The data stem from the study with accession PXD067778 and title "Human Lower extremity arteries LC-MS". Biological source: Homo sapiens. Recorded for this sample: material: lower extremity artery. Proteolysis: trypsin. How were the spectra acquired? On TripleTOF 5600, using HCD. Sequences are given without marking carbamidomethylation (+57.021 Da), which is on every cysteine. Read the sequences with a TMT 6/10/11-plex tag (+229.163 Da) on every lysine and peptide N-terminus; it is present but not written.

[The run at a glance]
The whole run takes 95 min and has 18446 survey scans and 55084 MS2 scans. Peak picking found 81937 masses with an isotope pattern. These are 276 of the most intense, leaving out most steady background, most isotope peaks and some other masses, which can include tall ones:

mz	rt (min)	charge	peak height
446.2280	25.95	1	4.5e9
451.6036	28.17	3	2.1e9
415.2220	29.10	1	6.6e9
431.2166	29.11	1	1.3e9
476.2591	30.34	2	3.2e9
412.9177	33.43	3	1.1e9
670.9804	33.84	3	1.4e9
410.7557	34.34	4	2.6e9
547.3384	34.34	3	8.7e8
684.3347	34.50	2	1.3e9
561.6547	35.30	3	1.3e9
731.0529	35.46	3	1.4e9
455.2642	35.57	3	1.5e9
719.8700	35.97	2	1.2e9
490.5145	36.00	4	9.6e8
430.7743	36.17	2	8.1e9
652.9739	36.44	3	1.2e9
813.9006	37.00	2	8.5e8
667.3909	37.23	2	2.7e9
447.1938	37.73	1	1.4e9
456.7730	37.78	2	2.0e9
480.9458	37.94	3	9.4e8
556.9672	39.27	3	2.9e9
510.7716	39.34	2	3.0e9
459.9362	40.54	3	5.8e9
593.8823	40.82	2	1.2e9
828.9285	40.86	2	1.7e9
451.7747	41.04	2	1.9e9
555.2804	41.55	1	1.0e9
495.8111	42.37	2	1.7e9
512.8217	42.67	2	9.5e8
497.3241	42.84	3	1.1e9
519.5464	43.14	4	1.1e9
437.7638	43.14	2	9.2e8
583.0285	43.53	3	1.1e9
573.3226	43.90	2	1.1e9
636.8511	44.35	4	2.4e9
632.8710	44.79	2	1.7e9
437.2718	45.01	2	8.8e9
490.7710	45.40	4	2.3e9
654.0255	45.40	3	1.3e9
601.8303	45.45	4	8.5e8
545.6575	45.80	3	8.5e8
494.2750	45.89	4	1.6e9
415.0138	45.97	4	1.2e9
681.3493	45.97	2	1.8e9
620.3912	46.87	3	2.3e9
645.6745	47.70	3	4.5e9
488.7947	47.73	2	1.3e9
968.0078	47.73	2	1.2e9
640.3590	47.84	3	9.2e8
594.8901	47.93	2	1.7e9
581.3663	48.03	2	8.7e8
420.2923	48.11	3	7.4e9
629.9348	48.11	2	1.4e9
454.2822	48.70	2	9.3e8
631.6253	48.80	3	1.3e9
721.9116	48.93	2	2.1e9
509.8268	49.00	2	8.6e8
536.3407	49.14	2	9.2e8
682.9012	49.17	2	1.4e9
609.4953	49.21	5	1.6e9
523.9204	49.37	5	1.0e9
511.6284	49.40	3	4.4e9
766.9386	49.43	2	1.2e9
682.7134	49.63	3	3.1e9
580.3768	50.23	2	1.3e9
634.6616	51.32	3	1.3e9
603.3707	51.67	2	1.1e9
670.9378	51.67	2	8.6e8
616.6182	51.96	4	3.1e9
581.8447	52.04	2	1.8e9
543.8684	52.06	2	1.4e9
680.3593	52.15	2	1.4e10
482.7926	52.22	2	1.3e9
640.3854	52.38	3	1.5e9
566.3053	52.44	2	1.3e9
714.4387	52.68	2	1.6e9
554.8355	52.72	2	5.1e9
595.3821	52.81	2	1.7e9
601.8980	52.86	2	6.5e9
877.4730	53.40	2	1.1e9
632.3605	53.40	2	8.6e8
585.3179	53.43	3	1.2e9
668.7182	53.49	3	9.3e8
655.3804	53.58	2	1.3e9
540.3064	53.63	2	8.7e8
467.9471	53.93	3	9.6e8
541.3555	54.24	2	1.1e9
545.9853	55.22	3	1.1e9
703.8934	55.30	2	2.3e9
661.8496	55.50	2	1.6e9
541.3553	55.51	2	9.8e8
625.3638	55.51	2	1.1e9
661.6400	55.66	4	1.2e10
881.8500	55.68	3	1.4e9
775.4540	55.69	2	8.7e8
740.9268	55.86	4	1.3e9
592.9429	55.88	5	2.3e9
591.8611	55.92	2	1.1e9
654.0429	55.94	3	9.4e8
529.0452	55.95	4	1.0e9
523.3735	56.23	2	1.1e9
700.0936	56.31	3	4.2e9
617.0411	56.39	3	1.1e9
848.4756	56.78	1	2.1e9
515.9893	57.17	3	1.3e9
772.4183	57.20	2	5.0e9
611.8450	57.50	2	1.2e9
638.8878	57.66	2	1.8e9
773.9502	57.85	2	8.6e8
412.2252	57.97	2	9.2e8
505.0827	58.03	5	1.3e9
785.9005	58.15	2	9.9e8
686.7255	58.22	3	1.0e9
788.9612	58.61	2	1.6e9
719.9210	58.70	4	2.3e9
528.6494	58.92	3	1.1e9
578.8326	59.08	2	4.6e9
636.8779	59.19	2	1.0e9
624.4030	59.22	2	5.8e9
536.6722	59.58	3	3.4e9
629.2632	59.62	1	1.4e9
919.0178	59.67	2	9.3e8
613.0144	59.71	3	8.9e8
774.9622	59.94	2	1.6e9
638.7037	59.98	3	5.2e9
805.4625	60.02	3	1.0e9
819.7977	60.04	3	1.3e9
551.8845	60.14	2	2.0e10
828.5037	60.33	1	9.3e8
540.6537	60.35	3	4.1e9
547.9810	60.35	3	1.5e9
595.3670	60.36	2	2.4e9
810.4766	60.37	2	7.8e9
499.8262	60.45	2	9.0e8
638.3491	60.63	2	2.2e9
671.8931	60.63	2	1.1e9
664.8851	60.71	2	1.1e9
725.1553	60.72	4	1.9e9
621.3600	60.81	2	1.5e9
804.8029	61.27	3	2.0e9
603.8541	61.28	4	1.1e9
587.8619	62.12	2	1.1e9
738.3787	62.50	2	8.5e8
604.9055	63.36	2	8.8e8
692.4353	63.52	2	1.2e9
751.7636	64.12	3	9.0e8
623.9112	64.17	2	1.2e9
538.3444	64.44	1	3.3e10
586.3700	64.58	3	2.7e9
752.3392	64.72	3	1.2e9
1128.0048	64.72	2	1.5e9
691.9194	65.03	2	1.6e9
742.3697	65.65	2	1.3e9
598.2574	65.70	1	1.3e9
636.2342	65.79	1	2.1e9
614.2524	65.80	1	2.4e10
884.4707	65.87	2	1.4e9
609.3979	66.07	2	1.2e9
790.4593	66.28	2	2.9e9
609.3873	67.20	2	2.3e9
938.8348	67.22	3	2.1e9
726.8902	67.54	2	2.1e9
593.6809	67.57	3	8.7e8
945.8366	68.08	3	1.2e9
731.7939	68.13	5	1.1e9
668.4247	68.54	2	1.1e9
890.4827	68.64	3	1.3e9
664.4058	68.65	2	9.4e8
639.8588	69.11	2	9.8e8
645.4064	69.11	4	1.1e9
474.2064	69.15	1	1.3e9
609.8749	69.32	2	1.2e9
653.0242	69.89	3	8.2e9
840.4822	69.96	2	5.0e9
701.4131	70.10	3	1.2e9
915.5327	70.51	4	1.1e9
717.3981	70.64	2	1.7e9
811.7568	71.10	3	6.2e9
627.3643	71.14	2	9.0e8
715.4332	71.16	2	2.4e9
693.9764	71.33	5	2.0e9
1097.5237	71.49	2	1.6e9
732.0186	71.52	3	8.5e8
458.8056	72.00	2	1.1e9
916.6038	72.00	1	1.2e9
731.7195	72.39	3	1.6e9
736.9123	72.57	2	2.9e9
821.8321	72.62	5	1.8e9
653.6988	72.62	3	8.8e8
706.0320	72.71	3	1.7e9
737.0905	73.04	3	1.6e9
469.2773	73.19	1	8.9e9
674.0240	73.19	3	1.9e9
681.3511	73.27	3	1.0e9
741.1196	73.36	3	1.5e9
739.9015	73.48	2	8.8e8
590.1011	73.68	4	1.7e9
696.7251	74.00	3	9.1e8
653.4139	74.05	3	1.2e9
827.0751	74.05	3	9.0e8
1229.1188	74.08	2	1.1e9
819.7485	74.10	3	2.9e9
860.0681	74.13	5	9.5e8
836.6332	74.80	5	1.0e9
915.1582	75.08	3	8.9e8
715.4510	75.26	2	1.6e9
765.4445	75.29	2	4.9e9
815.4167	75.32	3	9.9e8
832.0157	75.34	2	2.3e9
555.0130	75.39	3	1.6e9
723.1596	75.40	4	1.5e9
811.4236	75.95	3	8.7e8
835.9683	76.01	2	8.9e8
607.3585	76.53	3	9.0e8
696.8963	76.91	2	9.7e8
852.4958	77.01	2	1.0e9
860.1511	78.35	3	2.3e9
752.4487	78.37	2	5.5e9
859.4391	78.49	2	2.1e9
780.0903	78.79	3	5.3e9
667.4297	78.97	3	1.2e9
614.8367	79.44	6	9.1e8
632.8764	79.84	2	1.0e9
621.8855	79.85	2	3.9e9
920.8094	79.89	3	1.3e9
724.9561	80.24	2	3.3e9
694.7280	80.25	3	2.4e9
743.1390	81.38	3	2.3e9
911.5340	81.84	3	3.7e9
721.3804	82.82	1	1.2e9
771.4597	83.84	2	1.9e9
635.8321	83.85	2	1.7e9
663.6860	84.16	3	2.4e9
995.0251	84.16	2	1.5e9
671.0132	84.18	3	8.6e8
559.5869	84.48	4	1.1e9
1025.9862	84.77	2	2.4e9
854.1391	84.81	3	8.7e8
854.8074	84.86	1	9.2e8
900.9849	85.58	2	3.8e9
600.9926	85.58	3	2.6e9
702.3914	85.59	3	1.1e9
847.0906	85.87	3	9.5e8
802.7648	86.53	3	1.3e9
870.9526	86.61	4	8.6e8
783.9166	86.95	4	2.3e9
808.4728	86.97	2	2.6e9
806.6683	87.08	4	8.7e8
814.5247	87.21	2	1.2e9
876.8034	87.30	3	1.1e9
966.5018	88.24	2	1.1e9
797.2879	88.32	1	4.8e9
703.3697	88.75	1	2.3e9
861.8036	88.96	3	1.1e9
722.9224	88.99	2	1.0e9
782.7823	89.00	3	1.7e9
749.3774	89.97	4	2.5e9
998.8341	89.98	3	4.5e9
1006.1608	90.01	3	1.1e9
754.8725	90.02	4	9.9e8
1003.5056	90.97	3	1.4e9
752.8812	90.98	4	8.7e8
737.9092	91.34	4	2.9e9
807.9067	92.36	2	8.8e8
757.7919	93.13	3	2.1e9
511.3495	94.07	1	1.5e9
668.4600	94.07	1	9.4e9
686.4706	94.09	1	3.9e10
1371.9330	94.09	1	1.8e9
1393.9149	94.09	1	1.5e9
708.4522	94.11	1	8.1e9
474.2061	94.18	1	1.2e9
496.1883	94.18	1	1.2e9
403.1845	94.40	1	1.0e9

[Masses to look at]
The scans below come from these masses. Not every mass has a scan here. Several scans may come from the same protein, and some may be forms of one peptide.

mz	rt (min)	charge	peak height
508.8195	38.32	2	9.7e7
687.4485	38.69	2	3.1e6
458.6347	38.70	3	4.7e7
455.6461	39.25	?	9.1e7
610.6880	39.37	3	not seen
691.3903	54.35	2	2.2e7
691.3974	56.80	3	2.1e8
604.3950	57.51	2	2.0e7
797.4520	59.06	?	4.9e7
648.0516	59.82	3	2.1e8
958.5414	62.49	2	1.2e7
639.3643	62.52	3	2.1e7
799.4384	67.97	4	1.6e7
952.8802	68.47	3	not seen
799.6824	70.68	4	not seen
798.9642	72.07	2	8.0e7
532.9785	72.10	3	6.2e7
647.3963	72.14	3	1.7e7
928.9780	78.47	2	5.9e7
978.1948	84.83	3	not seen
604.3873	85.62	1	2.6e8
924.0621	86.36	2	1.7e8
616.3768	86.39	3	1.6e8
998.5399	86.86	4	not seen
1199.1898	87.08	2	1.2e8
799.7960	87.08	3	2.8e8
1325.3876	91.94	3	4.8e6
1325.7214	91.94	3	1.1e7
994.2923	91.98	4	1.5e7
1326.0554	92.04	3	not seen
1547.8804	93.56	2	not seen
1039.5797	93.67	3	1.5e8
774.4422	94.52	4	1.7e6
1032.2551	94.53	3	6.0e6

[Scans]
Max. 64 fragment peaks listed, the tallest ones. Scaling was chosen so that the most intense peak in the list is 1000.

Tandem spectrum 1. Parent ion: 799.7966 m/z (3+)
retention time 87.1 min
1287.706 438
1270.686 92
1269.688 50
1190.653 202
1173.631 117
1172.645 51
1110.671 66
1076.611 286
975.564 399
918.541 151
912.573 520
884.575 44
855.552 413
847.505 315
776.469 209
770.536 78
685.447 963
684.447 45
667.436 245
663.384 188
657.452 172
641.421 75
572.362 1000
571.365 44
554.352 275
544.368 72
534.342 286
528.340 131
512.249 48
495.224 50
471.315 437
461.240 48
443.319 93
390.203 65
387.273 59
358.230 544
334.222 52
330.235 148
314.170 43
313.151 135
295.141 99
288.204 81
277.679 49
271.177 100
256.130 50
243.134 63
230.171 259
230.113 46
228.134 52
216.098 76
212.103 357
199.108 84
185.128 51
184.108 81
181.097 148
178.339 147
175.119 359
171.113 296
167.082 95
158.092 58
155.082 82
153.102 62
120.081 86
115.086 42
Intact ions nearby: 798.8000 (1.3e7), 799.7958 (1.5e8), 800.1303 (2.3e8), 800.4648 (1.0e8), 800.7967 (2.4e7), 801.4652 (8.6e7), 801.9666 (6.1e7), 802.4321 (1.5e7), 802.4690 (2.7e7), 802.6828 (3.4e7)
Best candidate: QLTLLGGPTPNTGAALEFVLR (0.99)
From: Collagen alpha-3(VI) chain (COL6A3, P12111)
Fragment ions:
- immonium F, 120.081
- int GP, 155.082
- y1-NH3, 158.092
- int LG, 171.113
- y1, 175.119
- int PT-H2O, 181.097
- int PN-CO, 184.108
- int AL, 185.128
- int PT, 199.108
- int PN, 212.103
- int NT, 216.098
- int LGG, 228.134
- int TGA, 230.113
- cleaved tag, 230.171
- int LE, 243.134
- int GPT, 256.130
- y2-NH3, 271.177
- y2, 288.204
- int TPN-H2O, 295.141
- int TPN, 313.151
- int ALE, 314.170
- a1, 330.235
- b1, 358.230
- y3, 387.273
- int LEF, 390.203
- a2, 443.319
- int ALEF, 461.240
- b2, 471.315
- int PNTGAA, 512.249
- y4, 534.342
- a3, 544.368
- b3-H2O, 554.352
- b3, 572.362
- a4, 657.452
- y5, 663.384
- b4-H2O, 667.436
- b4, 685.447
- y6, 776.469
- y7, 847.505
- b6, 855.552
- a7, 884.575
- b7, 912.573
- y8, 918.541
- y9, 975.564
- y10, 1076.611
- b9, 1110.671
- y11-H2O, 1172.645
- y11-NH3, 1173.631
- y11, 1190.653
- y12-H2O, 1269.688
- y12-NH3, 1270.686
- y12, 1287.706

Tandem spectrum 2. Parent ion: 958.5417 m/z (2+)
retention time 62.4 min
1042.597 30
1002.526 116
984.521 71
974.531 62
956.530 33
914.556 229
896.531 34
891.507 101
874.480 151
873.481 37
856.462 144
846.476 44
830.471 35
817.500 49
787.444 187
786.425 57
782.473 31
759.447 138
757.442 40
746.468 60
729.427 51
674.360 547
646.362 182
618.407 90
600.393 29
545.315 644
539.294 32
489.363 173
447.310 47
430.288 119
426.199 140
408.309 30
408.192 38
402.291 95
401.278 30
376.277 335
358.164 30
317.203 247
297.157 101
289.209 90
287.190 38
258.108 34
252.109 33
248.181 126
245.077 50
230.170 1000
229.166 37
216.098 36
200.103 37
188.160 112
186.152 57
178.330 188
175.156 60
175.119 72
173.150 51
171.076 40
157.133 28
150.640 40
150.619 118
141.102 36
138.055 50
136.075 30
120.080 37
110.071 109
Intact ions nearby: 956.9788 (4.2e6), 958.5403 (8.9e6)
Best candidate: SLDEISQPAQELK (0.99)
From: Collagen alpha-3(VI) chain (COL6A3, P12111)
Fragment ions:
- int AQ, 200.103
- int SQ, 216.098
- cleaved tag, 230.170
- int DE, 245.077
- int QE, 258.108
- a1, 289.209
- int QPA, 297.157
- b1, 317.203
- int LDE, 358.164
- y1, 376.277
- a2, 402.291
- int PAQE, 426.199
- b2, 430.288
- y2, 489.363
- b3, 545.315
- y3-H2O, 600.393
- y3, 618.407
- a4, 646.362
- b4, 674.360
- y4, 746.468
- a5, 759.447
- b5, 787.444
- y5, 817.500
- a6, 846.476
- b6-H2O, 856.462
- b6, 874.480
- y6, 914.556
- b7-H2O, 984.521
- b7, 1002.526

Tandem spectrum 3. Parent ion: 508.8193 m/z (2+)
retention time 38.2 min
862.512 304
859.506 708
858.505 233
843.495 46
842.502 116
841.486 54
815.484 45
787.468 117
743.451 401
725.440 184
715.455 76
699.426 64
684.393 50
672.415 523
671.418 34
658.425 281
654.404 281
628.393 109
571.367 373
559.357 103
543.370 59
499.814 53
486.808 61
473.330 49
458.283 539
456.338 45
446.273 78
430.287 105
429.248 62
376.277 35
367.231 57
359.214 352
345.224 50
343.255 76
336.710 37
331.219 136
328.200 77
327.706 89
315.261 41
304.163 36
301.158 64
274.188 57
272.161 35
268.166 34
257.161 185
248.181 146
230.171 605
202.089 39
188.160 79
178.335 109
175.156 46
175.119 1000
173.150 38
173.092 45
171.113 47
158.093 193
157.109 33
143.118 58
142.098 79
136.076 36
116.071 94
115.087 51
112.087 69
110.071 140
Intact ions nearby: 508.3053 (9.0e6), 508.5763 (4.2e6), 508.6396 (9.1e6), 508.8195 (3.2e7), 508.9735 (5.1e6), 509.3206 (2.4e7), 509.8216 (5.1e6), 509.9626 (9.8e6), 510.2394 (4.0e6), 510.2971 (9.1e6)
Best candidate: EVITAVR (0.99)
From: Collagen alpha-3(VI) chain (COL6A3, P12111)
Fragment ions:
- immonium R-NH3, 112.087
- int AV-CO, 143.118
- y1-H2O, 157.109
- y1-NH3, 158.093
- int AV, 171.113
- int TA, 173.092
- y1, 175.119
- cleaved tag, 230.171
- y2-NH3, 257.161
- int TAV, 272.161
- y2, 274.188
- y3-NH3, 328.200
- a1, 331.219
- y3, 345.224
- b1, 359.214
- y4-NH3, 429.248
- a2, 430.287
- y4, 446.273
- b2, 458.283
- prec-H2O(2+), 499.814
- a3, 543.370
- y5, 559.357
- b3, 571.367
- b4-H2O, 654.404
- y6, 658.425
- b4, 672.415
- a5, 715.455
- b5-H2O, 725.440
- b5, 743.451

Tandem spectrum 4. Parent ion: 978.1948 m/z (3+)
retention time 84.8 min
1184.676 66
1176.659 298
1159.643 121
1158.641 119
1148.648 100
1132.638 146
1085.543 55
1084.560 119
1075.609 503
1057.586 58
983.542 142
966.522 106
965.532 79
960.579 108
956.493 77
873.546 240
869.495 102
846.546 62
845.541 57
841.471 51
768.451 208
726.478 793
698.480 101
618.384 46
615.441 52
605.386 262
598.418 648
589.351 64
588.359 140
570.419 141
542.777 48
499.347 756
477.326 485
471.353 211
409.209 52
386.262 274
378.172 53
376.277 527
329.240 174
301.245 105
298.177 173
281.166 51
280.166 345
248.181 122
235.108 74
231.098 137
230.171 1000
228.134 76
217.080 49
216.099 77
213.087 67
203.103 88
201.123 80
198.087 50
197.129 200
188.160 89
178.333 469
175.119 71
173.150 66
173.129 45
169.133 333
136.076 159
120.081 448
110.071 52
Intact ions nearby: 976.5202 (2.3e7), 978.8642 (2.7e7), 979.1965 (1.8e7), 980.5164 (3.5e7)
Best candidate: VGLVQFSDTPVTEFSLNTYQTK (0.99)
From: Collagen alpha-3(VI) chain (COL6A3, P12111)
Fragment ions:
- immonium F, 120.081
- immonium Y, 136.076
- int PV-CO, 169.133
- int VT-CO, 173.129
- int PV, 197.129
- int NT-H2O, 198.087
- int VT, 201.123
- int TE-CO, 203.103
- int TE-H2O, 213.087
- int NT, 216.099
- int VQ, 228.134
- cleaved tag, 230.171
- int TE, 231.098
- int FS, 235.108
- int TPV-H2O, 280.166
- int TPV, 298.177
- a1, 301.245
- b1, 329.240
- y1, 376.277
- b2, 386.262
- a3, 471.353
- y2, 477.326
- b3, 499.347
- a4, 570.419
- y3-NH3, 588.359
- b4, 598.418
- y3, 605.386
- a5, 698.480
- b5, 726.478
- y4, 768.451
- y5, 869.495
- b6, 873.546
- b7, 960.579
- y6-H2O, 965.532
- y6-NH3, 966.522
- y6, 983.542
- b8-H2O, 1057.586
- b8, 1075.609
- b9-H2O, 1158.641
- b9-H2O iso1, 1159.643
- b9, 1176.659

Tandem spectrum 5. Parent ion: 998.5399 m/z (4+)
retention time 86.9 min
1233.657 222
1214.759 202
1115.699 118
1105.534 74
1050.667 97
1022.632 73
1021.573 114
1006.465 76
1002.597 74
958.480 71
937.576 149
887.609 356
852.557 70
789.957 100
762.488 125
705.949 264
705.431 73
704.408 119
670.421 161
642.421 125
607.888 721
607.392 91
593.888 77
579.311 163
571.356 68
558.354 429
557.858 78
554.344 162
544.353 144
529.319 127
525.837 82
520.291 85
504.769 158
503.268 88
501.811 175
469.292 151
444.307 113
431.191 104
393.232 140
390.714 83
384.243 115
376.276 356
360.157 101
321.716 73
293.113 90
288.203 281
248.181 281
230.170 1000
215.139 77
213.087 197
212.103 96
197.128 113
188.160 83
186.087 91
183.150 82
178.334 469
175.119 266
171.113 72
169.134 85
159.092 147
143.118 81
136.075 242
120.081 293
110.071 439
Best candidate: RGGAVPIGIGIGNADITEM[Oxidation]QTISFIPDFAVAIPTFR at M+1 (0.70) or RGGAVPIGIGIGN[Deamidated]ADITEM[Oxidation]QTISFIPDFAVAIPTFR (0.15)
A deamidated peptide is hard to tell from a heavier isotope of the unmodified one.
From: Collagen alpha-3(VI) chain (COL6A3, P12111)
Fragment ions for the leading candidate:
- immonium F, 120.081
- y1, 175.119
- int GGA, 186.087
- cleaved tag, 230.170
- int PDF, 360.157
- b6(2+), 384.243
- y7-H2O(2+), 393.232
- int PDFA, 431.191
- b8(2+), 469.292
- y4-NH3, 503.268
- y4, 520.291
- b9(2+), 525.837
- b10(2+), 554.344
- b4, 571.356
- a5, 642.421
- b5, 670.421
- y6, 704.408
- b8, 937.576
- y9, 1021.573
- b9, 1050.667
- y11, 1233.657

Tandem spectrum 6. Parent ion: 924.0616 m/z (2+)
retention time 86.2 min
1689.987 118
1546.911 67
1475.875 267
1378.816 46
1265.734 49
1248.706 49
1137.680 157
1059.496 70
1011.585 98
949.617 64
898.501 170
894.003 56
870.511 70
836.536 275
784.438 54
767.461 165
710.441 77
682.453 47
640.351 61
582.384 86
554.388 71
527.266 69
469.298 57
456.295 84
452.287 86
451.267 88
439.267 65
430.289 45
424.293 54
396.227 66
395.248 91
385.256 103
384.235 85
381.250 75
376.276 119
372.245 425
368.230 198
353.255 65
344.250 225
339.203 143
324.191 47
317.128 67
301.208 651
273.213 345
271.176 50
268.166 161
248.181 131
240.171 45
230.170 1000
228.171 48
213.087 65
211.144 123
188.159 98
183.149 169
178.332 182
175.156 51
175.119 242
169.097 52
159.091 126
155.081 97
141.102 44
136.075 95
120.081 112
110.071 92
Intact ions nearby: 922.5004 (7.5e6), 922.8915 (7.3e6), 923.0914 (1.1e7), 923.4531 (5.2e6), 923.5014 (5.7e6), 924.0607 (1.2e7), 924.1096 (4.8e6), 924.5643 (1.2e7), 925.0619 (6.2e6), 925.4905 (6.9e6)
Best candidate: AAPLQGMLPGLLAPLR (0.99)
From: Collagen alpha-3(VI) chain (COL6A3, P12111)
Fragment ions:
- int AP-CO, 141.102
- int PG, 155.081
- int AP, 169.097
- y1, 175.119
- int PL-CO, 183.149
- int PL, 211.144
- cleaved tag, 230.170
- int LPG, 268.166
- y2-NH3, 271.176
- a1, 273.213
- b1, 301.208
- int QGM, 317.128
- int PLQ, 339.203
- a2, 344.250
- y3-NH3, 368.230
- b2, 372.245
- int LPGL, 381.250
- y3, 385.256
- int PLQG, 396.227
- y4-NH3, 439.267
- int PGLLA, 452.287
- y4, 456.295
- b3, 469.298
- int PLQGM, 527.266
- a4, 554.388
- b4, 582.384
- int PLQGML, 640.351
- y6, 682.453
- b5, 710.441
- b6, 767.461
- y8, 836.536
- a7, 870.511
- b7, 898.501
- y9, 949.617
- b8, 1011.585
- y11, 1137.680
- y12-NH3, 1248.706
- y12, 1265.734
- y13, 1378.816
- y14, 1475.875
- y15, 1546.911

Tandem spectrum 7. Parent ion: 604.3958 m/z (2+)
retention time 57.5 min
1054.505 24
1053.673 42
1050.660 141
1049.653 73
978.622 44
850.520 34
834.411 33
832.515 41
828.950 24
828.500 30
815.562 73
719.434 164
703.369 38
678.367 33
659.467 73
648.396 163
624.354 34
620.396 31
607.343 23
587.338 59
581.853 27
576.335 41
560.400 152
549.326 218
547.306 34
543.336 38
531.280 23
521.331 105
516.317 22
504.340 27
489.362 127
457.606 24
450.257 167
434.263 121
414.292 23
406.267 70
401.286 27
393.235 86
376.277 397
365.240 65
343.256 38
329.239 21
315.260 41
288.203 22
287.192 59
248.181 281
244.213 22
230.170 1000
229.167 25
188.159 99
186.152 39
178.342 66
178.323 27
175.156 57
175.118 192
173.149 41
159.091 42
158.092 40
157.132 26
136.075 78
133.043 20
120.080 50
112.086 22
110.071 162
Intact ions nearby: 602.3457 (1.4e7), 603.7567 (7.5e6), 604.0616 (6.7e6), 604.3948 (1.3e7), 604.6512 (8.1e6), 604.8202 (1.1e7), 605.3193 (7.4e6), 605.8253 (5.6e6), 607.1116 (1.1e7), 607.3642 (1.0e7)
Best candidate: YGVVALK (0.99)
From: Collagen alpha-3(VI) chain (COL6A3, P12111)
Fragment ions:
- immonium Y, 136.075
- cleaved tag, 230.170
- a1, 365.240
- y1, 376.277
- b1, 393.235
- b2, 450.257
- y2, 489.362
- a3, 521.331
- b3, 549.326
- y3, 560.400
- a4, 620.396
- b4, 648.396
- y4, 659.467
- b5, 719.434
- y6, 815.562
- b6, 832.515

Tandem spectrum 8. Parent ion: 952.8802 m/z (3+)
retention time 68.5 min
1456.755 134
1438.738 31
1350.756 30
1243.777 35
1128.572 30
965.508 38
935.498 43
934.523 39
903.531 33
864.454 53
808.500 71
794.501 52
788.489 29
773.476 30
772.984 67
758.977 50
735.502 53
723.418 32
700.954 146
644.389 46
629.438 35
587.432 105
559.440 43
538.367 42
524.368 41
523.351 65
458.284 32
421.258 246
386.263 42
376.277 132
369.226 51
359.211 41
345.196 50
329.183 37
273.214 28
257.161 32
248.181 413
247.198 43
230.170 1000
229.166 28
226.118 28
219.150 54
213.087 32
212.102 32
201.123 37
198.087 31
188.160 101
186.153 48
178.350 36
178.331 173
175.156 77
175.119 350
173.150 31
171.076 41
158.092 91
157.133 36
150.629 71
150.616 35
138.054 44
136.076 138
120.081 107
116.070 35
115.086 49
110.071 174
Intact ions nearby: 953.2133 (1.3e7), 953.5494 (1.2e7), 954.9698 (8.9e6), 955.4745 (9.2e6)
Best candidate: KMKPLDGSALYTGSALDFVR (0.99)
From: Collagen alpha-3(VI) chain (COL6A3, P12111)
Fragment ions:
- immonium F, 120.081
- immonium Y, 136.076
- y1-NH3, 158.092
- y1, 175.119
- cleaved tag, 230.170
- y2-NH3, 257.161
- int GSAL, 329.183
- y3, 421.258
- b3(2+), 538.367
- a1, 559.440
- b1, 587.432
- b6(2+), 700.954
- b8(2+), 772.984
- b9(2+), 808.500
- y8, 864.454
- y9, 965.508
- y10, 1128.572
- y14-H2O, 1438.738
- y14, 1456.755

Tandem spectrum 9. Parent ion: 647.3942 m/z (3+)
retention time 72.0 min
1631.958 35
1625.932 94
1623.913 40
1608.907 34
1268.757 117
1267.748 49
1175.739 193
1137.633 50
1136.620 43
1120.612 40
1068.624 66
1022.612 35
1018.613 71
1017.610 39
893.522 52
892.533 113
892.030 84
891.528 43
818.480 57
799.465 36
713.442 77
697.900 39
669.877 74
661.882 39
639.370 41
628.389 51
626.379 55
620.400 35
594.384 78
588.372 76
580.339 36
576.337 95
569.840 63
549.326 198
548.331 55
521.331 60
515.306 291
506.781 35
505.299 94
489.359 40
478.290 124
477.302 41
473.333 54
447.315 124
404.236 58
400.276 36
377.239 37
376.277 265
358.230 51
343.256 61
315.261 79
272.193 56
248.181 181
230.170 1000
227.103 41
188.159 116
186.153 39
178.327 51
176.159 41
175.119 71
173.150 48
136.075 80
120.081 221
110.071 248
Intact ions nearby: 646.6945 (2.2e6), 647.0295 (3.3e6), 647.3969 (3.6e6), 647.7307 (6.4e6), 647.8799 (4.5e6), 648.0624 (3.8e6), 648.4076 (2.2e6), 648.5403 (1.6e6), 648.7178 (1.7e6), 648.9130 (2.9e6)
Best candidate: no reliable match

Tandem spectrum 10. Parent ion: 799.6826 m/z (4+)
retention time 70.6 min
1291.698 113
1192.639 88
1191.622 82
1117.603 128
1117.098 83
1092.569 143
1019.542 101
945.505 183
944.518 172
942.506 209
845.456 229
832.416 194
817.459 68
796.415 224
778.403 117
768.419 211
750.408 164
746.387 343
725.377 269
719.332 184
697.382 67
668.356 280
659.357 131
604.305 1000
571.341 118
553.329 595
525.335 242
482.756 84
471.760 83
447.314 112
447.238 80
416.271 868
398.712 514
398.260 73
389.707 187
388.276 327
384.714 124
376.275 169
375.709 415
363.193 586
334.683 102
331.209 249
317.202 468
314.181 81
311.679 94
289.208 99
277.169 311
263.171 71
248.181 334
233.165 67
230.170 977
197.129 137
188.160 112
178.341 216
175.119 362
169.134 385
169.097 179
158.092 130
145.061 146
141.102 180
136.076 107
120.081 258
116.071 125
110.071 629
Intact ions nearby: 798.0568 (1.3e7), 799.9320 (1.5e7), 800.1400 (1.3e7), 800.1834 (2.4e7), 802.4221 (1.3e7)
Best candidate: SVHN[Deamidated]GAPAPVSGEKDVVFLLDGSEGVR (0.99)
From: Collagen alpha-3(VI) chain (COL6A3, P12111)
Fragment ions:
- immonium H, 110.071
- immonium F, 120.081
- int AP-CO, 141.102
- int SG, 145.061
- y1-NH3, 158.092
- int AP, 169.097
- int PV-CO, 169.134
- y1, 175.119
- int PV, 197.129
- cleaved tag, 230.170
- b3(2+), 277.169
- a1, 289.208
- y3-NH3, 314.181
- b1, 317.202
- y3, 331.209
- b4(2+), 334.683
- b5(2+), 363.193
- a2, 388.276
- b6-H2O(2+), 389.707
- b2-H2O, 398.260
- b6(2+), 398.712
- b2, 416.271
- b7(2+), 447.238
- b8(2+), 482.756
- a3, 525.335
- b3, 553.329
- y6, 604.305
- int GEKD, 659.357
- b4, 668.356
- a5, 697.382
- y7, 719.332
- b5, 725.377
- y20(3+), 768.419
- b6-H2O, 778.403
- b6, 796.415
- y8, 832.416
- y9, 945.505
- y10, 1092.569
- b18-H2O(2+), 1117.098
- b18-NH3(2+), 1117.603

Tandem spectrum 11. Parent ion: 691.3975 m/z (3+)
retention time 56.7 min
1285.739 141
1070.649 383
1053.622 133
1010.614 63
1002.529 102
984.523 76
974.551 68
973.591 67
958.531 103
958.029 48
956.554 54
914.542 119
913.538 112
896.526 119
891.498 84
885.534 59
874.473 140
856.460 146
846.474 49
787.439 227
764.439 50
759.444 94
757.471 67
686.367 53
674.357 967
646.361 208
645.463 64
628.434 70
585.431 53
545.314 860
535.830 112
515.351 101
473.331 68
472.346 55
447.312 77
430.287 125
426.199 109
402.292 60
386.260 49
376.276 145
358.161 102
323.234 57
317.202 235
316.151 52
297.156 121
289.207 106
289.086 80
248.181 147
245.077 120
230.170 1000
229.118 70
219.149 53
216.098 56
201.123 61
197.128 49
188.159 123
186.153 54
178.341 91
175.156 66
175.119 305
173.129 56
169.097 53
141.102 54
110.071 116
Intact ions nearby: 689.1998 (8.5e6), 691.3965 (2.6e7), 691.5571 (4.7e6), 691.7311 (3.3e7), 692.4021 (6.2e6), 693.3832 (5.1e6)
Against scan 2, the neutral mass is about 156.10 Da heavier. Shared peaks include that scan's b1, b2, b3, b4, b5, b6 and b7. Moved by the same mass: that scan's y2 to 645.463 (y3 here), y5 to 973.591 (y6 here), y6 to 1070.649 (y7 here).
Best candidate: SLDEISQPAQELKR (0.99)
From: Collagen alpha-3(VI) chain (COL6A3, P12111)
Fragment ions:
- int PA-CO, 141.102
- int PA, 169.097
- int IS-CO, 173.129
- y1, 175.119
- int IS, 201.123
- int SQ, 216.098
- int LD, 229.118
- cleaved tag, 230.170
- int DE, 245.077
- a1, 289.207
- int QPA, 297.156
- b1, 317.202
- y3(2+), 323.234
- int LDE, 358.161
- a2, 402.292
- int PAQE, 426.199
- b2, 430.287
- y2-NH3, 515.351
- y7(2+), 535.830
- b3, 545.314
- y3-NH3, 628.434
- y3, 645.463
- a4, 646.361
- b4, 674.357
- y4-NH3, 757.471
- a5, 759.444
- y11(2+), 764.439
- b5, 787.439
- a6, 846.474
- b6-H2O, 856.460
- b6, 874.473
- y5-NH3, 885.534
- y6, 973.591
- b7-H2O, 984.523
- b7, 1002.529
- y7-NH3, 1053.622
- y7, 1070.649
- y9, 1285.739

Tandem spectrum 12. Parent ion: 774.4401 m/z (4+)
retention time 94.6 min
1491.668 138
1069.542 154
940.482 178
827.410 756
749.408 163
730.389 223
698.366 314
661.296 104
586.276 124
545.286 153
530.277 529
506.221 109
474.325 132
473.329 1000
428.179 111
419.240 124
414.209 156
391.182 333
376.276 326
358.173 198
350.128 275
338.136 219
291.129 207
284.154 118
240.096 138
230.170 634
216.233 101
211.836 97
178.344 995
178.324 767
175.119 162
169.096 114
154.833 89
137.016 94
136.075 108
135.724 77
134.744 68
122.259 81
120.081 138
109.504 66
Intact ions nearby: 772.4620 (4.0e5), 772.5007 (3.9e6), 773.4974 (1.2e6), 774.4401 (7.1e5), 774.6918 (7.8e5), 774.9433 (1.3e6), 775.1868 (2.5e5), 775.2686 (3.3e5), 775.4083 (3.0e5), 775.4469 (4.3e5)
Best candidate: NADPAELEQIVLSPAFILAAESLPK (0.90)
From: Collagen alpha-3(VI) chain (COL6A3, P12111)
Fragment ions:
- immonium F, 120.081
- cleaved tag, 230.170
- y1, 376.276
- y2, 473.329
- b3, 530.277
- b5, 698.366
- b6, 827.410
- b8, 1069.542

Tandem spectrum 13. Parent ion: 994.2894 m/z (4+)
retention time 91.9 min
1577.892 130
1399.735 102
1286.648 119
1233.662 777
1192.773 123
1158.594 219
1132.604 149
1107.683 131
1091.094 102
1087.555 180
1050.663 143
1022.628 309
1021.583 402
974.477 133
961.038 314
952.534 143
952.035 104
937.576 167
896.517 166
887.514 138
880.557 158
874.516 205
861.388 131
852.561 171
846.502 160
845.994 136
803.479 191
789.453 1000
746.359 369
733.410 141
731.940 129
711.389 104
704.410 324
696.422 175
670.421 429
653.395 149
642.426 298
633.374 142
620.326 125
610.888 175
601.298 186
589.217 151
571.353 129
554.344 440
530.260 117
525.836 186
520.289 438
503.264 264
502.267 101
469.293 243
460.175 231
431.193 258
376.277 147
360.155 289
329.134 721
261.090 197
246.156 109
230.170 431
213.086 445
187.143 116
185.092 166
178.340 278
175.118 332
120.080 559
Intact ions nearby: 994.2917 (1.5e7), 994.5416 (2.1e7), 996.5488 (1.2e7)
Best candidate: RGGAVPIGIGIGNADITEMQTISFIPDFAVAIPTFR (0.99)
From: Collagen alpha-3(VI) chain (COL6A3, P12111)
Fragment ions:
- immonium F, 120.080
- y1, 175.118
- int PD-CO, 185.092
- int PD, 213.086
- cleaved tag, 230.170
- int EM, 261.090
- int PDF, 360.155
- int PDFA, 431.193
- b8(2+), 469.293
- y4-NH3, 503.264
- y4, 520.289
- b9(2+), 525.836
- int PDFAV, 530.260
- b10(2+), 554.344
- b4, 571.353
- int PDFAVA, 601.298
- b11(2+), 610.888
- y5, 633.374
- a5, 642.426
- b5-NH3, 653.395
- b5, 670.421
- b13(2+), 696.422
- y6, 704.410
- b14(2+), 731.940
- b15(2+), 789.453
- y7, 803.479
- b16(2+), 845.994
- b16(2+) iso1, 846.502
- a7, 852.561
- y8, 874.516
- b7, 880.557
- b17-H2O(2+), 887.514
- b17(2+), 896.517
- b8, 937.576
- b18-H2O(2+), 952.035
- b18-NH3(2+), 952.534
- b18(2+), 961.038
- y9, 1021.583
- b9, 1050.663
- b10, 1107.683
- b21-NH3(2+), 1132.604
- y11, 1233.662
- b15, 1577.892

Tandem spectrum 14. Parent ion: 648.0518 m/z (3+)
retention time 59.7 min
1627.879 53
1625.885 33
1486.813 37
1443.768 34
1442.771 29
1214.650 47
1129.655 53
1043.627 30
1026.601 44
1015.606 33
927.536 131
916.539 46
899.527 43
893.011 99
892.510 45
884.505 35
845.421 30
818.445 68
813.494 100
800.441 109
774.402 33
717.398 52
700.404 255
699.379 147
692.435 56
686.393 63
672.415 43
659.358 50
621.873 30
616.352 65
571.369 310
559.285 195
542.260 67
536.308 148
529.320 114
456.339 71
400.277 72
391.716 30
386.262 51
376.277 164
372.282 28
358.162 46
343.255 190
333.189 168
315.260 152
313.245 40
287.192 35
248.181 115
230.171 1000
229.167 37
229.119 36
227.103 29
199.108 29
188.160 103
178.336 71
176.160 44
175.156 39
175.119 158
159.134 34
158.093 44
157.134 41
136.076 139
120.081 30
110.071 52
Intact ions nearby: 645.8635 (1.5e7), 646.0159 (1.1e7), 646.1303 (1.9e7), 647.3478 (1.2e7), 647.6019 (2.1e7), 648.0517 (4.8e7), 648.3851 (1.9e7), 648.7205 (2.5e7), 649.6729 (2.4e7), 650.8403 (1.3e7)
Best candidate: IIDELNVKPEGTR (0.99)
From: Collagen alpha-3(VI) chain (COL6A3, P12111)
Fragment ions:
- y1-NH3, 158.093
- y1, 175.119
- int PE-CO, 199.108
- int PE, 227.103
- int ID, 229.119
- cleaved tag, 230.171
- a1, 315.260
- y3, 333.189
- b1, 343.255
- int IDE, 358.162
- b2, 456.339
- y5-NH3, 542.260
- y5, 559.285
- b3, 571.369
- y9(2+), 621.873
- a4, 672.415
- y10(2+), 686.393
- b8(2+), 692.435
- b4, 700.404
- y12(2+), 800.441
- b5, 813.494
- y6-NH3, 899.527
- y6, 916.539
- b6, 927.536
- y7, 1015.606
- b7, 1026.601
- y8, 1129.655
- y11, 1486.813

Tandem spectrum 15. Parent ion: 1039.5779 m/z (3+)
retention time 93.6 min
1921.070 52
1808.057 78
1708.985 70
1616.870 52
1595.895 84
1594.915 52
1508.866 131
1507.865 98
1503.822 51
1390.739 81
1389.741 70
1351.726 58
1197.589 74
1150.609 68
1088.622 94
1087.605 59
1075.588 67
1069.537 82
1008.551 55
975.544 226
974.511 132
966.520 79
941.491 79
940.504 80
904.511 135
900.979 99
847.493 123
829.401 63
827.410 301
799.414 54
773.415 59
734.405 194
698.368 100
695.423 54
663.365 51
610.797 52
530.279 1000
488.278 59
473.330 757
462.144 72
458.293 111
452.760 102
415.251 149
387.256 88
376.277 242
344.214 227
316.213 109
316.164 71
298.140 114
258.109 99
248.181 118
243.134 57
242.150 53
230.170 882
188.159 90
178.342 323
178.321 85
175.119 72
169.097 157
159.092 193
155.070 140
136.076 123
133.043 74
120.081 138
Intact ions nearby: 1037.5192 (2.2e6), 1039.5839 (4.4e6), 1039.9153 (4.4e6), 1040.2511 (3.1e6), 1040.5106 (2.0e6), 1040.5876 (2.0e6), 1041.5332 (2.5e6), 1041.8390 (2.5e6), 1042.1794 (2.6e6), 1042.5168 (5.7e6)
Against scan 12, this peptide measures about 21.98 Da heavier. The peaks in common include scan 12's b3, b5, b6, b8, y1 and y2.
Best candidate: NADPAELEQIVLSPAFILAAESLPK + a sodium ion in place of a proton (+21.982 Da) (site open) (0.90)
From: Collagen alpha-3(VI) chain (COL6A3, P12111)
Fragment ions:
- immonium F, 120.081
- cleaved tag, 230.170
- int PAE, 298.140
- int PAF, 316.164
- b1, 344.214
- y1, 376.277
- a2, 387.256
- b2, 415.251
- y2, 473.330
- b3, 530.279
- b5, 698.368
- a6, 799.414
- b6, 827.410
- b7, 940.504
- b8, 1069.537
- b9, 1197.589
- y12, 1507.865
- y12 iso1, 1508.866
- y13, 1594.915

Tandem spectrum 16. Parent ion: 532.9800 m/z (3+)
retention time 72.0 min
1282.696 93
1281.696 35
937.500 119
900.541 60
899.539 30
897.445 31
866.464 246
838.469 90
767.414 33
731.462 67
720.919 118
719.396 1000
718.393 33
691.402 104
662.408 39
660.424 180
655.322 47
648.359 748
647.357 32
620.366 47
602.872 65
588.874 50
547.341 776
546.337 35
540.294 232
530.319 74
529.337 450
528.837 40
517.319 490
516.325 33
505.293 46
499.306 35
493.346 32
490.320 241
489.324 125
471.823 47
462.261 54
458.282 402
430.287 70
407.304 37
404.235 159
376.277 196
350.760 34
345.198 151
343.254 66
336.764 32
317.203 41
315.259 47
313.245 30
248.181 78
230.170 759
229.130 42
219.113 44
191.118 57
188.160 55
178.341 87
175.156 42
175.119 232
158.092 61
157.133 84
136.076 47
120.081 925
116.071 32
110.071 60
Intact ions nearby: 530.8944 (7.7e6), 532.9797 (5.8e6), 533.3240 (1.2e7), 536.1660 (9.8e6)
Best candidate: SSIMAFAIGNK (0.99)
From: Collagen alpha-3(VI) chain (COL6A3, P12111)
Fragment ions:
- immonium F, 120.081
- int AF-CO, 191.118
- int AF, 219.113
- cleaved tag, 230.170
- b1, 317.203
- y1, 376.277
- b2, 404.235
- a3, 489.324
- y2, 490.320
- b3-H2O, 499.306
- b3, 517.319
- y3-NH3, 530.319
- y3, 547.341
- a4, 620.366
- b4, 648.359
- y4, 660.424
- a5, 691.402
- b5, 719.396
- y5, 731.462
- a6, 838.469
- b6, 866.464
- b7, 937.500

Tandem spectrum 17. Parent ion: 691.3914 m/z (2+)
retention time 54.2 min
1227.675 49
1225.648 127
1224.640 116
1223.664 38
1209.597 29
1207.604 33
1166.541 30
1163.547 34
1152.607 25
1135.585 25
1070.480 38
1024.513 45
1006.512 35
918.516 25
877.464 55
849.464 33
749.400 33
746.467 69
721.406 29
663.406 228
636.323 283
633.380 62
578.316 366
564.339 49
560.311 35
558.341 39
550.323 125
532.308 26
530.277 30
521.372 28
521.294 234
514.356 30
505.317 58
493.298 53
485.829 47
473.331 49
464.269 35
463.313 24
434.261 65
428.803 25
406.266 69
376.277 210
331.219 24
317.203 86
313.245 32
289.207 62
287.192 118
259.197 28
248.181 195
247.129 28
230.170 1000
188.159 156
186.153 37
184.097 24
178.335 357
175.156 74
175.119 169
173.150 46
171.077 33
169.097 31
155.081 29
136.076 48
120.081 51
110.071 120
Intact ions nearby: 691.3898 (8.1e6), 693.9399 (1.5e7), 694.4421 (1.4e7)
Best candidate: SFGDLQEK (0.99)
From: Collagen alpha-3(VI) chain (COL6A3, P12111)
Fragment ions:
- immonium F, 120.081
- cleaved tag, 230.170
- a1, 289.207
- b1, 317.203
- y1, 376.277
- b2, 464.269
- a3, 493.298
- y2, 505.317
- b3, 521.294
- y3, 633.380
- b4, 636.323
- a5, 721.406
- y4, 746.467
- b5, 749.400
- a6, 849.464
- b6, 877.464
- y6, 918.516
- b7, 1006.512

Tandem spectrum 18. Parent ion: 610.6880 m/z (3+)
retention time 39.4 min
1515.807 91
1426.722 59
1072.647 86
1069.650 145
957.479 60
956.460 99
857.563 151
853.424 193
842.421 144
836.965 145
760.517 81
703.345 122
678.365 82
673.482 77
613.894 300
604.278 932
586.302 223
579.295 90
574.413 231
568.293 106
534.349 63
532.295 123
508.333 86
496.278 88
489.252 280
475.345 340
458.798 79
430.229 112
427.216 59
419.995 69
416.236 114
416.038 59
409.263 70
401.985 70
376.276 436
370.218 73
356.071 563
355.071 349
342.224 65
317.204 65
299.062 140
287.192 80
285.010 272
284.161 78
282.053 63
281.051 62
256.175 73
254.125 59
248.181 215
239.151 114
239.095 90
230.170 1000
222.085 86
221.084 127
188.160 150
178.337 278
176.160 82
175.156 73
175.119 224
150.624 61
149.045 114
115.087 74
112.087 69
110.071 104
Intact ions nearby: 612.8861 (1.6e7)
Best candidate: SGDDVRNPSVVVK (0.99)
From: Collagen alpha-3(VI) chain (COL6A3, P12111)
Fragment ions:
- immonium R-NH3, 112.087
- cleaved tag, 230.170
- int PSV, 284.161
- b1, 317.204
- int VRN, 370.218
- y1, 376.276
- b6(2+), 430.229
- y2, 475.345
- b3, 489.252
- y3, 574.413
- b9(2+), 579.295
- b4, 604.278
- y9(2+), 613.894
- y4, 673.482
- b11(2+), 678.365
- b5, 703.345
- y5, 760.517
- b6-NH3, 842.421
- y6, 857.563
- b7-NH3, 956.460

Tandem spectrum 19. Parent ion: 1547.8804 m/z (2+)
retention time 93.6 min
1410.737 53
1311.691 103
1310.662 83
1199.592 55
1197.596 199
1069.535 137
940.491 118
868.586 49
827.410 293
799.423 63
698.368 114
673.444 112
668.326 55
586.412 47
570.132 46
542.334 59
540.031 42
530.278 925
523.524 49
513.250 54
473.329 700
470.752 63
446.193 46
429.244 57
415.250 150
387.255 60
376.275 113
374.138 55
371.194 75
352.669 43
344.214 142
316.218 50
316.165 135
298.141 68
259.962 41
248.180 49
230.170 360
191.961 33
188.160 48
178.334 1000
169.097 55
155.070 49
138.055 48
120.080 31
The same neutral mass as scan 12, at another charge. The peaks in common include that scan's b3, b5, b6, b8, y1 and y2.
Best candidate: NADPAELEQIVLSPAFILAAESLPK (0.99)
From: Collagen alpha-3(VI) chain (COL6A3, P12111)
Fragment ions:
- immonium F, 120.080
- int PA, 169.097
- cleaved tag, 230.170
- int PAE, 298.141
- int PAF, 316.165
- a1, 316.218
- b1, 344.214
- int LEQ, 371.194
- y1, 376.275
- a2, 387.255
- b2, 415.250
- y2, 473.329
- b3-NH3, 513.250
- b3, 530.278
- int PAFIL, 542.334
- y3, 586.412
- int PAELEQ, 668.326
- y4, 673.444
- b5, 698.368
- b6, 827.410
- b7, 940.491
- b8, 1069.535
- b9, 1197.596

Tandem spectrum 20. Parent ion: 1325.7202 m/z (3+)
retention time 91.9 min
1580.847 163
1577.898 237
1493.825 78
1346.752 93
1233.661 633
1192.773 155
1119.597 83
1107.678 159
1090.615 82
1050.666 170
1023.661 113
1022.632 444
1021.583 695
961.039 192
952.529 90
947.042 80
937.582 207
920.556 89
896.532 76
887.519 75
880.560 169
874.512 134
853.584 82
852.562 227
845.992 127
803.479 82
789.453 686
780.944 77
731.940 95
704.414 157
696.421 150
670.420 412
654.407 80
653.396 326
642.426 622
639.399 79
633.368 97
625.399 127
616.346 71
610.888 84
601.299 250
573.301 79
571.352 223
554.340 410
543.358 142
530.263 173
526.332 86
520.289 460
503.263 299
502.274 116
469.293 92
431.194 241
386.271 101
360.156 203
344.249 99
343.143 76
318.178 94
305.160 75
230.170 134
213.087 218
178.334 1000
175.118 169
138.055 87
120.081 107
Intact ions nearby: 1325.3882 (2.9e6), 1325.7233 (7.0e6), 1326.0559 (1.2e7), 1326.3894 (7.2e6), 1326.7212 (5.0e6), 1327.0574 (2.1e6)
Best candidate: RGGAVPIGIGIGNADITEMQTISFIPDFAVAIPTFR at M+1 (0.98)
From: Collagen alpha-3(VI) chain (COL6A3, P12111)
Fragment ions:
- immonium F, 120.081
- y1, 175.118
- int PD, 213.087
- cleaved tag, 230.170
- y2-NH3, 305.160
- int PDF, 360.156
- b1, 386.271
- int PDFA, 431.194
- b8(2+), 469.293
- y4-H2O, 502.274
- y4-NH3, 503.263
- y4, 520.289
- int PDFAV, 530.263
- a4, 543.358
- b10(2+), 554.340
- b4, 571.352
- int PDFAVA, 601.299
- b11(2+), 610.888
- y5-NH3, 616.346
- y5, 633.368
- b12(2+), 639.399
- a5, 642.426
- b5-NH3, 653.396
- b5, 670.420
- b13(2+), 696.421
- y6, 704.414
- b14(2+), 731.940
- b15-NH3(2+), 780.944
- b15(2+), 789.453
- y7, 803.479
- b16(2+), 845.992
- a7, 852.562
- y8, 874.512
- b7, 880.560
- b17-H2O(2+), 887.519
- b8-NH3, 920.556
- b8, 937.582
- b18-NH3(2+), 952.529
- b18(2+), 961.039
- y9, 1021.583
- b9, 1050.666
- b10, 1107.678
- y10-NH3, 1119.597
- y11, 1233.661
- y12, 1346.752
- y13, 1493.825
- b15, 1577.898
- y14, 1580.847

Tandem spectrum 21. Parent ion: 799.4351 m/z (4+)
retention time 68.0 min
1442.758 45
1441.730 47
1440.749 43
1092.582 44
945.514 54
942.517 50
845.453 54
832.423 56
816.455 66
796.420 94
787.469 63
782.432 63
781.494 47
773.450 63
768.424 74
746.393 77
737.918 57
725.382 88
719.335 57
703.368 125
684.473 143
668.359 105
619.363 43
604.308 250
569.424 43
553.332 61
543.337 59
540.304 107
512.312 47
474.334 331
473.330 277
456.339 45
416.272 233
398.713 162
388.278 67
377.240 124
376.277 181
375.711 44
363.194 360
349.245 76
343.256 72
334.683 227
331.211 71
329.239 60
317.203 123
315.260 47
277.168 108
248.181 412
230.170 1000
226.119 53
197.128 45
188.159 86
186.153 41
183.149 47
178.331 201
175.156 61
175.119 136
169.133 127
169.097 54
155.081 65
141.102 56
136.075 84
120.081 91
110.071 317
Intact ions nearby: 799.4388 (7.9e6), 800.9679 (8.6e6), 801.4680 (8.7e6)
Compared with scan 10, the neutral mass is about 0.99 Da lighter. Recurring here: scan 10's y1, y3, y6, y7, y8, y9, y10 and y20(3+).
Best candidate: SVHNGAPAPVSGEKDVVFLLDGSEGVR (0.90)
From: Collagen alpha-3(VI) chain (COL6A3, P12111)
Fragment ions:
- immonium H, 110.071
- immonium F, 120.081
- y1, 175.119
- int GAP, 226.119
- cleaved tag, 230.170
- b3(2+), 277.168
- b1, 317.203
- y3, 331.211
- a2, 388.278
- b2, 416.272
- b3, 553.332
- y6, 604.308
- y13(2+), 703.368
- y7, 719.335
- y20(3+), 768.424
- y8, 832.423
- y9, 945.514
- y10, 1092.582

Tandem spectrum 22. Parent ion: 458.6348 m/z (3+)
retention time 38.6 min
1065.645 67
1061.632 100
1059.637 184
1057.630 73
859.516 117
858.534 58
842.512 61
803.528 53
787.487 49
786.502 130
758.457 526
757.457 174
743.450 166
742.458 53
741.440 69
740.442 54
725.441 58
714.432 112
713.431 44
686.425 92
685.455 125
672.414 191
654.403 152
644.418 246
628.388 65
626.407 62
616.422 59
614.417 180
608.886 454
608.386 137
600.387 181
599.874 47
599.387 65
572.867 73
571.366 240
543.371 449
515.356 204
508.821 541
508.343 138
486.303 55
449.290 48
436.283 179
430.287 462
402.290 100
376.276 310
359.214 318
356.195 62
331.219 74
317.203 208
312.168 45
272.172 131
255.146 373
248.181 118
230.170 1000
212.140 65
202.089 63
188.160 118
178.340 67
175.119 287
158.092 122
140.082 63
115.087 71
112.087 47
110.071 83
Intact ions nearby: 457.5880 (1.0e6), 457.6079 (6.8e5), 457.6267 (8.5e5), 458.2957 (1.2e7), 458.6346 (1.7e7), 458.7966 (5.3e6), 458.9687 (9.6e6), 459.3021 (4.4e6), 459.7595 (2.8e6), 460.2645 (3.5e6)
Relative to scan 3, this peptide measures about 357.26 Da heavier. Shared peaks include scan 3's b1, b3, b4 and b5. Moved by the same mass: that scan's y4 to 803.528 (y5 here).
Best candidate: EVITAVRK (0.99)
From: Collagen alpha-3(VI) chain (COL6A3, P12111)
Fragment ions:
- immonium R-NH3, 112.087
- cleaved tag, 230.170
- a1, 331.219
- b1, 359.214
- y1, 376.276
- a2, 430.287
- y7(2+), 508.343
- y2-NH3, 515.356
- a3, 543.371
- b3, 571.366
- y3-NH3, 614.417
- a4, 644.418
- b4-H2O, 654.403
- b4, 672.414
- y4-NH3, 685.455
- b5-H2O, 725.441
- b5, 743.450
- y5-NH3, 786.502
- y5, 803.528
- b6, 842.512

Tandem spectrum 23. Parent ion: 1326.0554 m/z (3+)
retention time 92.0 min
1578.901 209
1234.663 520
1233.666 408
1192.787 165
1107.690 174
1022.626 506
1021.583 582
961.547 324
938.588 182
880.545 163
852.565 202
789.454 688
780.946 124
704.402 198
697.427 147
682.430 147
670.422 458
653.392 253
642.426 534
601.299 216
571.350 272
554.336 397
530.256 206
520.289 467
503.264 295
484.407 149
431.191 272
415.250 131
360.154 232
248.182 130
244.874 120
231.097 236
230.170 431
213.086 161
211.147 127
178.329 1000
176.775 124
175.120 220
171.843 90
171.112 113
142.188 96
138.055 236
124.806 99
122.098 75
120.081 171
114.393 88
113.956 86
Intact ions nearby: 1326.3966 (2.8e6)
Best candidate: RGGAVPIGIGIGNADITEMQTISFIPDFAVAIPTFR at M+2 (0.90)
From: Collagen alpha-3(VI) chain (COL6A3, P12111)
Fragment ions:
- immonium F, 120.081
- y1, 175.120
- cleaved tag, 230.170
- int PDF, 360.154
- int PDFA, 431.191
- y4-NH3, 503.264
- y4, 520.289
- b4, 571.350
- int PDFAVA, 601.299
- a5, 642.426
- b5-NH3, 653.392
- b5, 670.422
- y6, 704.402
- b15-NH3(2+), 780.946
- b15(2+), 789.454
- a7, 852.565
- b7, 880.545
- y9, 1021.583
- b10, 1107.690
- y11, 1233.666
- y11 iso1, 1234.663

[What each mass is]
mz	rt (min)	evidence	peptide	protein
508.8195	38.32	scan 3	EVITAVR	COL6A3
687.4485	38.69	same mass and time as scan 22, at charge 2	EVITAVRK	COL6A3
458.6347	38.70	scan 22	EVITAVRK	COL6A3
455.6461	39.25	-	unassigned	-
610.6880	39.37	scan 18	SGDDVRNPSVVVK	COL6A3
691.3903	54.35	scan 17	SFGDLQEK	COL6A3
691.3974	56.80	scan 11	SLDEISQPAQELKR	COL6A3
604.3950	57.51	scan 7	YGVVALK	COL6A3
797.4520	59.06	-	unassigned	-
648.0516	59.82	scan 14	IIDELNVKPEGTR	COL6A3
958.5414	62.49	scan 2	SLDEISQPAQELK	COL6A3
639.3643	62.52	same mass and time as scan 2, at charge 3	SLDEISQPAQELK	COL6A3
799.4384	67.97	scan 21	SVHNGAPAPVSGEKDVVFLLDGSEGVR	COL6A3
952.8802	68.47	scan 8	KMKPLDGSALYTGSALDFVR	COL6A3
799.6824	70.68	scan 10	SVHN[Deamidated]GAPAPVSGEKDVVFLLDGSEGVR	COL6A3
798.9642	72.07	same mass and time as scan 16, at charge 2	SSIMAFAIGNK	COL6A3
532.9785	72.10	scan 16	SSIMAFAIGNK	COL6A3
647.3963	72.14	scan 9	unassigned	-
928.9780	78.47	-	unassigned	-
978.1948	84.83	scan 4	VGLVQFSDTPVTEFSLNTYQTK	COL6A3
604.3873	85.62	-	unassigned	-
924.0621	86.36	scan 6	AAPLQGMLPGLLAPLR	COL6A3
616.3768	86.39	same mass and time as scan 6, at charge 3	AAPLQGMLPGLLAPLR	COL6A3
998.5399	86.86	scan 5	RGGAVPIGIGIGNADITEM[Oxidation]QTISFIPDFAVAIPTFR at M+1 (uncertain)	COL6A3
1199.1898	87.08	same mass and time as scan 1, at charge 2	QLTLLGGPTPNTGAALEFVLR	COL6A3
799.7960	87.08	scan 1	QLTLLGGPTPNTGAALEFVLR	COL6A3
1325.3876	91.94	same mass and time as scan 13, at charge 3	RGGAVPIGIGIGNADITEMQTISFIPDFAVAIPTFR	COL6A3
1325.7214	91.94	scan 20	RGGAVPIGIGIGNADITEMQTISFIPDFAVAIPTFR at M+1	COL6A3
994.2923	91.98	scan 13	RGGAVPIGIGIGNADITEMQTISFIPDFAVAIPTFR	COL6A3
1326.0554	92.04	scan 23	RGGAVPIGIGIGNADITEMQTISFIPDFAVAIPTFR at M+2	COL6A3
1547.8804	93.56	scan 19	NADPAELEQIVLSPAFILAAESLPK	COL6A3
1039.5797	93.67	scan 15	NADPAELEQIVLSPAFILAAESLPK with a sodium ion in place of a proton (+21.982 Da) (unlocalised)	COL6A3
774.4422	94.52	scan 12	NADPAELEQIVLSPAFILAAESLPK	COL6A3
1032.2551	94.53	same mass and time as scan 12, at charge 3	NADPAELEQIVLSPAFILAAESLPK	COL6A3

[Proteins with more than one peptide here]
- Scans 1, 2, 3, 4, 5, 6, 7, 8, 10, 11, 12, 13, 14, 15, 16, 17, 18, 19, 20, 21, 22 and 23: 16 peptides of Collagen alpha-3(VI) chain (COL6A3, P12111). These scans cover residues 364-370, 407-414, 507-533, 561-585, 610-625, 678-699, 862-874, 977-1001, 1015-1041, 1097-1117 and 1144-1192 of its 3177 residues.